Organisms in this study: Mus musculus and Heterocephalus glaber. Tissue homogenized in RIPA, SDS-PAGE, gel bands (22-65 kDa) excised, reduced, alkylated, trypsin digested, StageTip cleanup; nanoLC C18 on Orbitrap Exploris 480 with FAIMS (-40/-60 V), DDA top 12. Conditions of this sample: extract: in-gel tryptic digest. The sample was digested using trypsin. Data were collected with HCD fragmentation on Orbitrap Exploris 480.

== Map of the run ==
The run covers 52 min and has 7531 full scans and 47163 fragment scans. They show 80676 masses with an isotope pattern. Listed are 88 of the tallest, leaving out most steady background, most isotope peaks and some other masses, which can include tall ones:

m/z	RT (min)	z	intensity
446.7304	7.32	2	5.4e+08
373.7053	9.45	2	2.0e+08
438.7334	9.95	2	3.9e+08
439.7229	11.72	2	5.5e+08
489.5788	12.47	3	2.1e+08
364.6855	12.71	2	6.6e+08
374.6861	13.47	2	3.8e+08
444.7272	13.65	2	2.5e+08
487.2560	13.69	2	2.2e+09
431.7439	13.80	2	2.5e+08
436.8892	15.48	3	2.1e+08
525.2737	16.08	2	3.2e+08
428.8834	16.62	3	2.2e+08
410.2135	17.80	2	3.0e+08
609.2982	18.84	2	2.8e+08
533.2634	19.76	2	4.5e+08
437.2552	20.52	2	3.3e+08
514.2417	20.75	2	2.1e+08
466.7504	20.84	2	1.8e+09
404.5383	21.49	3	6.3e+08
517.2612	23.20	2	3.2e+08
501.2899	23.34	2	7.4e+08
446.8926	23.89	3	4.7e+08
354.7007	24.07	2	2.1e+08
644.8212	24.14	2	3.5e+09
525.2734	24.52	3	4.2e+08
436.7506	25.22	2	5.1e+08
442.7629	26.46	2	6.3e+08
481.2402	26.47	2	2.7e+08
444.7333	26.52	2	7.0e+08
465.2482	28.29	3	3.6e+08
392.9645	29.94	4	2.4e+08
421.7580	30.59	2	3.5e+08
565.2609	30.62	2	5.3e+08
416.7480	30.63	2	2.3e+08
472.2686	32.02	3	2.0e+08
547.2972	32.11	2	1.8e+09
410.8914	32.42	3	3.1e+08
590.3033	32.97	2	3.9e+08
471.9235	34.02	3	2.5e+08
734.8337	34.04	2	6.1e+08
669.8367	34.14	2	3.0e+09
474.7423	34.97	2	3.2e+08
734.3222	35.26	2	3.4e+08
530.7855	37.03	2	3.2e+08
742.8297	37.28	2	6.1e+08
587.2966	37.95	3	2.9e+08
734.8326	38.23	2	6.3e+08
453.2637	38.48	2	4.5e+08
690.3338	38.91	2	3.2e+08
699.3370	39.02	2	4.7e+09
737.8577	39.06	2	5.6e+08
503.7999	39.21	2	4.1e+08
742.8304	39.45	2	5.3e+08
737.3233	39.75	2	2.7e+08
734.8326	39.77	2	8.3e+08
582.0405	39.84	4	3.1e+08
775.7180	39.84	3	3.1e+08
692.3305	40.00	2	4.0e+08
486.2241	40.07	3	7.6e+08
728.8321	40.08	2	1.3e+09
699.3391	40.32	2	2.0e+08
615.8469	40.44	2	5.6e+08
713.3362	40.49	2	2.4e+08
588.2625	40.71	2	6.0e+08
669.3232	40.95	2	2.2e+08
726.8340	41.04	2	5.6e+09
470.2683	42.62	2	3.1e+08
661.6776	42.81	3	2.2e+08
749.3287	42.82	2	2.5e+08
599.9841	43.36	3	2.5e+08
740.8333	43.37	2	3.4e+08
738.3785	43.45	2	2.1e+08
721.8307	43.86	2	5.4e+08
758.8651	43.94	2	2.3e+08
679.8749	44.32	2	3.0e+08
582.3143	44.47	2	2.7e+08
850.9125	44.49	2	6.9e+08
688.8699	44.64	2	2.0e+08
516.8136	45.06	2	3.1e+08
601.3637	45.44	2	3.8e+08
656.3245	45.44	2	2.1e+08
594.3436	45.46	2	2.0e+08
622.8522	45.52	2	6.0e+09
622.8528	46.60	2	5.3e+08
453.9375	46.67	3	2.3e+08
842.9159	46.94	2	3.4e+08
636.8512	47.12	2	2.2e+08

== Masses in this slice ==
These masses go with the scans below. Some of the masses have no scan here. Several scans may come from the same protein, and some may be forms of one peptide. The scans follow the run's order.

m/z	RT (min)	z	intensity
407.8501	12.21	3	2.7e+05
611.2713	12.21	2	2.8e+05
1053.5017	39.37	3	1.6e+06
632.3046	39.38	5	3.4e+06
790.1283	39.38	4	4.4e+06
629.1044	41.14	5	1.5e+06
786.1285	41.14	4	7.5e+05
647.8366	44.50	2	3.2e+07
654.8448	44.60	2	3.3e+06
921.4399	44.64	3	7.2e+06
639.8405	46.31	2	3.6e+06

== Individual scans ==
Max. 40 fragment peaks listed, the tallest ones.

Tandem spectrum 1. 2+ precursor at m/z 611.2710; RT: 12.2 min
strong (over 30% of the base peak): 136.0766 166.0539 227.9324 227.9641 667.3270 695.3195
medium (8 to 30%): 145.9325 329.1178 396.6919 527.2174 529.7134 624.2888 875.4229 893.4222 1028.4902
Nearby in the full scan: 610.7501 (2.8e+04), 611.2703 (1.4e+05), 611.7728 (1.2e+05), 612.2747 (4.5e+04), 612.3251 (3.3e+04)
Annotation: 695.3195 is b7, 166.0539 is y1, 667.3270 is a7, 136.0766 is imm(Y), 329.1178 is y2, 875.4229 is b9-H2O, 624.2888 is b6, 527.2174 is y4, 893.4222 is b9, 396.6919 is b8^2
Candidate sequences:
1) SHRDAGAPTYM(ox) (99%)

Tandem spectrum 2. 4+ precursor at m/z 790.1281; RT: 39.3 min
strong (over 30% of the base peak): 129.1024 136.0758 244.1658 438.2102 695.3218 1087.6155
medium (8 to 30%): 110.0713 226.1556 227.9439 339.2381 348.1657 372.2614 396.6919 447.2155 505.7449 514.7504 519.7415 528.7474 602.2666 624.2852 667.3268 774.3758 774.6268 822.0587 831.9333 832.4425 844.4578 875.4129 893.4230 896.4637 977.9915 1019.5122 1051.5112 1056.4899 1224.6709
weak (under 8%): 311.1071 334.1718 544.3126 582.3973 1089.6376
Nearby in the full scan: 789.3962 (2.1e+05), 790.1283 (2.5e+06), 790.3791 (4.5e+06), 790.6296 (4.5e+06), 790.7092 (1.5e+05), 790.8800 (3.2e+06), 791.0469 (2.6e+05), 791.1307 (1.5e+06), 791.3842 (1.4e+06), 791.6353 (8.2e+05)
Compared with scan 1, the neutral mass is about 1935.96 Da heavier. Shared peaks include scan 1's b6, b7, b8^2 and b9.
Annotation: 695.3218 is b7, 244.1658 is y2, 1087.6155 is y10, 129.1024 is y1-H2O, 136.0758 is imm(Y), 438.2102 is b9-H2O^2, 977.9915 is y16^2, 447.2155 is b9^2, 893.4230 is b9, 875.4129 is b9-H2O, 667.3268 is a7, 528.7474 is b10^2, 396.6919 is b8^2, 602.2666 is b11^2, 832.4425 is y14^2+i, 519.7415 is b10-H2O^2, 348.1657 is b7^2, 831.9333 is y14^2, 1051.5112 is y17^2, 110.0713 is imm(H), 624.2852 is b6, 896.4637 is y15^2, 1224.6709 is y11, 339.2381 is internal-PLK, 226.1556 is y2-H2O, 1056.4899 is b10, 372.2614 is y3, 1019.5122 is y17-CH4SO^2, 582.3973 is y5, 311.1071 is internal-YM(ox), 544.3126 is y10^2
Candidate sequences:
1) SHRDAGAPTYM(ox)YEFQYHPSFSSPLKPK (99%)

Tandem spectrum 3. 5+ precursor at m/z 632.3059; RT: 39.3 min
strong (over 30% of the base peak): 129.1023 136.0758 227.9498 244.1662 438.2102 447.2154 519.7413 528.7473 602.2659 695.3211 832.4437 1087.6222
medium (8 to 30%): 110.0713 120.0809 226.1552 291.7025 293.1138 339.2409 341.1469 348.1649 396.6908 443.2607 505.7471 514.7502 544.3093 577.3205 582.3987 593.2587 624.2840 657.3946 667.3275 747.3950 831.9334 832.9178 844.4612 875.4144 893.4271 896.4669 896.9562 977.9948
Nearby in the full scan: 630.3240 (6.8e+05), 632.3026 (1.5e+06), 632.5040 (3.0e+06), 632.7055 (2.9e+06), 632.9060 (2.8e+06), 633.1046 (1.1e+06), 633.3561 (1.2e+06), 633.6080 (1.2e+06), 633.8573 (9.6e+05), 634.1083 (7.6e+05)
Same neutral mass as scan 2, in a different charge state and at about the same time. Recurring here: scan 2's b11^2, y2, y5, y10, y10^2, y14^2, y15^2 and y16^2.
Annotation: 136.0758 is imm(Y), 695.3211 is b7, 447.2154 is b9^2, 438.2102 is b9-H2O^2, 244.1662 is y2, 129.1023 is y1-H2O, 1087.6222 is y10, 528.7473 is b10^2, 602.2659 is b11^2, 519.7413 is b10-H2O^2, 831.9334 is y14^2, 582.3987 is y5, 396.6908 is b8^2, 348.1649 is b7^2, 110.0713 is imm(H), 977.9948 is y16^2, 544.3093 is y10^2, 667.3275 is a7, 875.4144 is b9-H2O, 120.0809 is imm(F), 893.4271 is b9, 624.2840 is b6, 339.2409 is internal-PLK, 291.7025 is y5^2, 896.4669 is y15^2, 443.2607 is y8-H2O^2, 593.2587 is b11-H2O^2, 226.1552 is y2-H2O, 293.1138 is internal-YE
Candidate sequences:
1) SHRDAGAPTYM(ox)YEFQYHPSFSSPLKPK (90%)

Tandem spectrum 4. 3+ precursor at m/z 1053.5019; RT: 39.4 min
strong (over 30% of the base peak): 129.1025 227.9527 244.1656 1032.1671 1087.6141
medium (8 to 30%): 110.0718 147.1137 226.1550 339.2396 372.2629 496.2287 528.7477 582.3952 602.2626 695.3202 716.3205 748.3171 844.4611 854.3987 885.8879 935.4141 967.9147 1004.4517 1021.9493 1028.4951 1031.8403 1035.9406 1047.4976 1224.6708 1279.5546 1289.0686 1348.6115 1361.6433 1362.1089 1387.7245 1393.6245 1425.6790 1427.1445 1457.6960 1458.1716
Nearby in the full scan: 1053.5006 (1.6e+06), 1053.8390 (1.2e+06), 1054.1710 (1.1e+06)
Annotation: 244.1656 is y2, 1087.6141 is y10, 1032.1671 is precursor-CH4SO^3+i, 129.1025 is y1-H2O, 695.3202 is b7, 1031.8403 is precursor-CH4SO^3, 1458.1716 is y25-H2O^2, 226.1550 is y2-H2O, 339.2396 is internal-PLK, 1035.9406 is b17^2, 885.8879 is b15^2, 748.3171 is b13^2, 602.2626 is b11^2, 1224.6708 is y11, 1047.4976 is precursor-NH3^3, 582.3952 is y5, 1393.6245 is b24^2, 1387.7245 is y12, 110.0718 is imm(H), 372.2629 is y3, 528.7477 is b10^2, 147.1137 is y1, 496.2287 is b4, 1279.5546 is b22-H2O^2
Candidate sequences:
1) SHRDAGAPTYM(ox)YEFQYHPSFSSPLKPK selected as M+1 (90%)

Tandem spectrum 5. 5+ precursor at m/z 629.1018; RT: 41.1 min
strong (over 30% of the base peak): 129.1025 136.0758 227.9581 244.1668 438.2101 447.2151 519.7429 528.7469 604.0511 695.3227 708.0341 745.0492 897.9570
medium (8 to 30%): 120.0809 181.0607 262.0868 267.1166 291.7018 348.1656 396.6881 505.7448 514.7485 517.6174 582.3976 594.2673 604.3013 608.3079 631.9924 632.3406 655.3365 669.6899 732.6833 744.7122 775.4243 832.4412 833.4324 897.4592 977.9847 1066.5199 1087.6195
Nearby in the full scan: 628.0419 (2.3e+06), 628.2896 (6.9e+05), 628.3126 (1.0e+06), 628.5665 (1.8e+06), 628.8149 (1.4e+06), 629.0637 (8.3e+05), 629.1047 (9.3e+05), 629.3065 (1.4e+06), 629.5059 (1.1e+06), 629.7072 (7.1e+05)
Against scan 2, this peptide measures about 16.01 Da lighter. Recurring here: that scan's b7^2, b8^2, b9^2, b10^2, y2, y5, y10 and y16^2. Moved by the same mass, divided by the ion's charge: that scan's b11^2 to 594.2673.
Annotation: 136.0758 is imm(Y), 695.3227 is b7, 129.1025 is y1-H2O, 438.2101 is b9-H2O^2, 447.2151 is b9^2, 244.1668 is y2, 528.7469 is b10^2, 519.7429 is b10-H2O^2, 1087.6195 is y10, 120.0809 is imm(F), 291.7018 is y5^2, 348.1656 is b7^2, 977.9847 is y16^2, 582.3976 is y5, 396.6881 is b8^2, 594.2673 is b11^2
Candidate sequences:
1) SHRDAGAPTYMYEFQYHPSFSSPLKPK (90%)

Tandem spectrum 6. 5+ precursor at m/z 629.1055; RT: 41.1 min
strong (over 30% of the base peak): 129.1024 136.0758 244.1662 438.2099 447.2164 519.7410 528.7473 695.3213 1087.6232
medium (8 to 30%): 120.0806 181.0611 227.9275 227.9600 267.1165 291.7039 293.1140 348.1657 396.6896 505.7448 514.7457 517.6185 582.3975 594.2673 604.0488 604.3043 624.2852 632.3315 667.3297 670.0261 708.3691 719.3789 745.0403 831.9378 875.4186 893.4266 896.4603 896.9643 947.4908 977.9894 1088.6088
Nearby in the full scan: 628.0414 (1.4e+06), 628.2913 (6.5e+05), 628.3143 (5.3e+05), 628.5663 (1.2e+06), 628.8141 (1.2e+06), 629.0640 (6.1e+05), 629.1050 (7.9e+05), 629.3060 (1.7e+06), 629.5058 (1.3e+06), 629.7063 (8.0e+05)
Same precursor as scan 5 and at about the same time. The peaks in common include that scan's b9^2, b10^2, b11^2, y2, y5, y5^2, y10 and y16^2.
Annotation: 136.0758 is imm(Y), 695.3213 is b7, 447.2164 is b9^2, 519.7410 is b10-H2O^2, 438.2099 is b9-H2O^2, 528.7473 is b10^2, 129.1024 is y1-H2O, 1087.6232 is y10, 244.1662 is y2, 831.9378 is y14^2, 582.3975 is y5, 896.9643 is y15^2+i, 594.2673 is b11^2, 977.9894 is y16^2, 667.3297 is a7, 120.0806 is imm(F), 396.6896 is b8^2, 348.1657 is b7^2, 875.4186 is b9-H2O, 291.7039 is y5^2, 624.2852 is b6, 893.4266 is b9, 896.4603 is y15^2, 293.1140 is internal-YE
Candidate sequences:
1) SHRDAGAPTYMYEFQYHPSFSSPLKPK (90%)

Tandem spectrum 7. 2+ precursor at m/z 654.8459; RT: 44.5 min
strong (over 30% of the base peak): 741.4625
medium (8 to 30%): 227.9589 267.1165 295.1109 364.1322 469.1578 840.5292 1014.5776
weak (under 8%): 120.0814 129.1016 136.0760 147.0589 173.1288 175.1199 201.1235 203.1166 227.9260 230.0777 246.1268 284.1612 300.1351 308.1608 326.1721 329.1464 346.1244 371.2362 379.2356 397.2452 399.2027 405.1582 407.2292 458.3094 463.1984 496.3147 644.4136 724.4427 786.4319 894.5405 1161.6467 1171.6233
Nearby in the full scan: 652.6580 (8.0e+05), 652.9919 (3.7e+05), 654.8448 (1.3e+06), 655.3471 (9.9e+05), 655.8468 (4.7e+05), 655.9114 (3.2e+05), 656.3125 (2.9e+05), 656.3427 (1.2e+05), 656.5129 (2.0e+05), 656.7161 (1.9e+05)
Annotation: 741.4625 is y7, 1014.5776 is y9, 267.1165 is a2, 469.1578 is b3, 840.5292 is y8, 295.1109 is b2, 405.1582 is b3-CH4SO, 397.2452 is internal-PSVI, 175.1199 is y1, 1161.6467 is y10, 371.2362 is y7^2, 644.4136 is y6, 120.0814 is imm(F), 458.3094 is y4, 724.4427 is y7-NH3, 284.1612 is internal-VPS, 496.3147 is internal-PSVIV
Candidate sequences:
1) M(ox)FC(pam)VPSVIVAR (90%)

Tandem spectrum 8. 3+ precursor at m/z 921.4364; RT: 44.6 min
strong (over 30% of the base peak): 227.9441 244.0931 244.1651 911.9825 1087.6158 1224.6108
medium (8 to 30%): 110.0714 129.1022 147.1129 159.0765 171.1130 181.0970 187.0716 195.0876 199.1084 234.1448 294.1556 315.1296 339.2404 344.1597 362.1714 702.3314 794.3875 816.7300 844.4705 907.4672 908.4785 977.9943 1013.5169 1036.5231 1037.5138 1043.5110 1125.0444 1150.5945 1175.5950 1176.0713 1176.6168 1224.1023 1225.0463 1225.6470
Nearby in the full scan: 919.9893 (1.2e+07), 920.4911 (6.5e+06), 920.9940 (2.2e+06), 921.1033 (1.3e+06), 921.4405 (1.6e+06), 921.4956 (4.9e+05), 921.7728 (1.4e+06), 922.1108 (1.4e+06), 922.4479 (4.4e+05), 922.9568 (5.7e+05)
Annotation: 244.0931 is b3, 1087.6158 is y10, 1224.6108 is y20^2+i, 244.1651 is y2, 129.1022 is y1-H2O, 187.0716 is b2, 110.0714 is imm(H), 1224.1023 is y20^2, 315.1296 is b4, 362.1714 is internal-PTY, 977.9943 is y16^2, 1125.0444 is y18^2, 344.1597 is internal-PTY-H2O, 199.1084 is internal-PT, 159.0765 is a2, 339.2404 is internal-PLK, 1043.5110 is y17^2, 171.1130 is internal-PT-CO, 147.1129 is y1, 181.0970 is internal-PT-H2O
Candidate sequences:
1) DAGAPTYMYEFQYHPSFSSPLKPK selected as M+1 (90%)

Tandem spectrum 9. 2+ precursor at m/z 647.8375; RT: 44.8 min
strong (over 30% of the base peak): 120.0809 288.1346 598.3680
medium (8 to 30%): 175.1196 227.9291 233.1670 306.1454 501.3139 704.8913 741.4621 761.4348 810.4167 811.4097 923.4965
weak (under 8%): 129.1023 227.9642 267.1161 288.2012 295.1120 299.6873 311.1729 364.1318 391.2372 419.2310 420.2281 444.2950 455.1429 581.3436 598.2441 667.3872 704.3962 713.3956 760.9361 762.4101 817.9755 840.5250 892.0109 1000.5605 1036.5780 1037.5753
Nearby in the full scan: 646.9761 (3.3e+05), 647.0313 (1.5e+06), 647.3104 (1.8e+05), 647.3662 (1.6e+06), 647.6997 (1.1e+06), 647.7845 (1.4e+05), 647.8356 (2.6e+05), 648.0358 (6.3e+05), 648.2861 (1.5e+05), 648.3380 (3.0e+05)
Against scan 7, the neutral mass is about 14.02 Da lighter. The peaks in common include that scan's b2, y1, y7 and y8. Moved by the same mass: that scan's b3 to 455.1429, y9 to 1000.5605.
Annotation: 120.0809 is imm(F), 741.4621 is y7, 175.1196 is y1, 1000.5605 is y9, 455.1429 is b3, 267.1161 is a2, 295.1120 is b2, 840.5250 is y8
Candidate sequences:
1) M(ox)FC(cam)VPSVIVAR (90%)

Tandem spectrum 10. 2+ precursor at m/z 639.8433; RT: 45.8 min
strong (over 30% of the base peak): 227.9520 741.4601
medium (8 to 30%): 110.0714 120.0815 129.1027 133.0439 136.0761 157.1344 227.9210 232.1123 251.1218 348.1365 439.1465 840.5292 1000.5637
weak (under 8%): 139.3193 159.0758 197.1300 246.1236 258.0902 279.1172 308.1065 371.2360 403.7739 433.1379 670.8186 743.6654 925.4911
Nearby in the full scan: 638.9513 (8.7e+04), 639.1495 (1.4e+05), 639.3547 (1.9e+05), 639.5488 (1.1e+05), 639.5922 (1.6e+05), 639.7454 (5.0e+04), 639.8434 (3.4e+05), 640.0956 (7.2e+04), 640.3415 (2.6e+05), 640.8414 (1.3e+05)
Against scan 9, this peptide measures about 15.99 Da lighter. Shared peaks include scan 9's y7, y8 and y9. Shifted by that mass: that scan's b2 to 279.1172, b3 to 439.1465.
Annotation: 741.4601 is y7, 439.1465 is b3, 1000.5637 is y9, 251.1218 is a2, 840.5292 is y8, 120.0815 is imm(F), 133.0439 is imm(C(cam)), 308.1065 is internal-FC(cam), 371.2360 is y7^2, 279.1172 is b2, 197.1300 is internal-VP
Candidate sequences:
1) MFC(cam)VPSVIVAR (90%)

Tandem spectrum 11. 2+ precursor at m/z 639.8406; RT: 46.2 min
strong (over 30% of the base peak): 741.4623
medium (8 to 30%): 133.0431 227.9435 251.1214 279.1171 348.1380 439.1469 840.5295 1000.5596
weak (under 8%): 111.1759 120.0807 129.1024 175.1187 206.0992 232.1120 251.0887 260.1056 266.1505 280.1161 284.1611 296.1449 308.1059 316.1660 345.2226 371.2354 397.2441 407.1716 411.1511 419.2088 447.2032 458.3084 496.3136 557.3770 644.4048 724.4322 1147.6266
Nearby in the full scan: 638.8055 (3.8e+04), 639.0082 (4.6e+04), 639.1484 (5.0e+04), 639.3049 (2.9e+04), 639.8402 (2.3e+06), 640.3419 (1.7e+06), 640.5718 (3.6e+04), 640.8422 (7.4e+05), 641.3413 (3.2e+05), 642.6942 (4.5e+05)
The same precursor as scan 10 and at about the same time. Shared peaks include that scan's b2, b3, y7, y7^2, y8 and y9.
Annotation: 741.4623 is y7, 439.1469 is b3, 1000.5596 is y9, 251.1214 is a2, 840.5295 is y8, 133.0431 is imm(C(cam)), 279.1171 is b2, 232.1120 is internal-C(cam)V-CO, 308.1059 is internal-FC(cam), 175.1187 is y1, 644.4048 is y6, 120.0807 is imm(F), 284.1611 is internal-VPS, 371.2354 is y7^2, 411.1511 is a3, 1147.6266 is y10, 397.2441 is internal-PSVI, 724.4322 is y7-NH3, 260.1056 is internal-C(cam)V, 266.1505 is internal-VPS-H2O, 496.3136 is internal-PSVIV, 557.3770 is y5, 458.3084 is y4, 407.1716 is internal-FC(cam)V, 345.2226 is y3
Candidate sequences:
1) MFC(cam)VPSVIVAR (99%)

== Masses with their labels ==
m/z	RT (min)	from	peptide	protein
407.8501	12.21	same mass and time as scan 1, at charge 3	SHRDAGAPTYM(ox)	CES1
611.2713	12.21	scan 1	SHRDAGAPTYM(ox)	CES1
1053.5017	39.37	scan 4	SHRDAGAPTYM(ox)YEFQYHPSFSSPLKPK selected as M+1	CES1
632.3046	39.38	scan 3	SHRDAGAPTYM(ox)YEFQYHPSFSSPLKPK	CES1
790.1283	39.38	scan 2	SHRDAGAPTYM(ox)YEFQYHPSFSSPLKPK	CES1
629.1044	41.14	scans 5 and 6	SHRDAGAPTYMYEFQYHPSFSSPLKPK	CES1
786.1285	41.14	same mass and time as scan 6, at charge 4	SHRDAGAPTYMYEFQYHPSFSSPLKPK	CES1
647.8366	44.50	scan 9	M(ox)FC(cam)VPSVIVAR	CES1
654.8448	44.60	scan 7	M(ox)FC(pam)VPSVIVAR	CES1
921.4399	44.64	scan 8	DAGAPTYMYEFQYHPSFSSPLKPK selected as M+1	CES1
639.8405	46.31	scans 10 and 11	MFC(cam)VPSVIVAR	CES1

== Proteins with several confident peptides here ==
- Scans 1, 2, 3, 4, 5, 6, 7, 8, 9, 10 and 11: 4 peptides of Carboxylic ester hydrolase (CES1, A0A0P6J660, Heterocephalus glaber). These scans cover residues 422-459 of its 564 residues.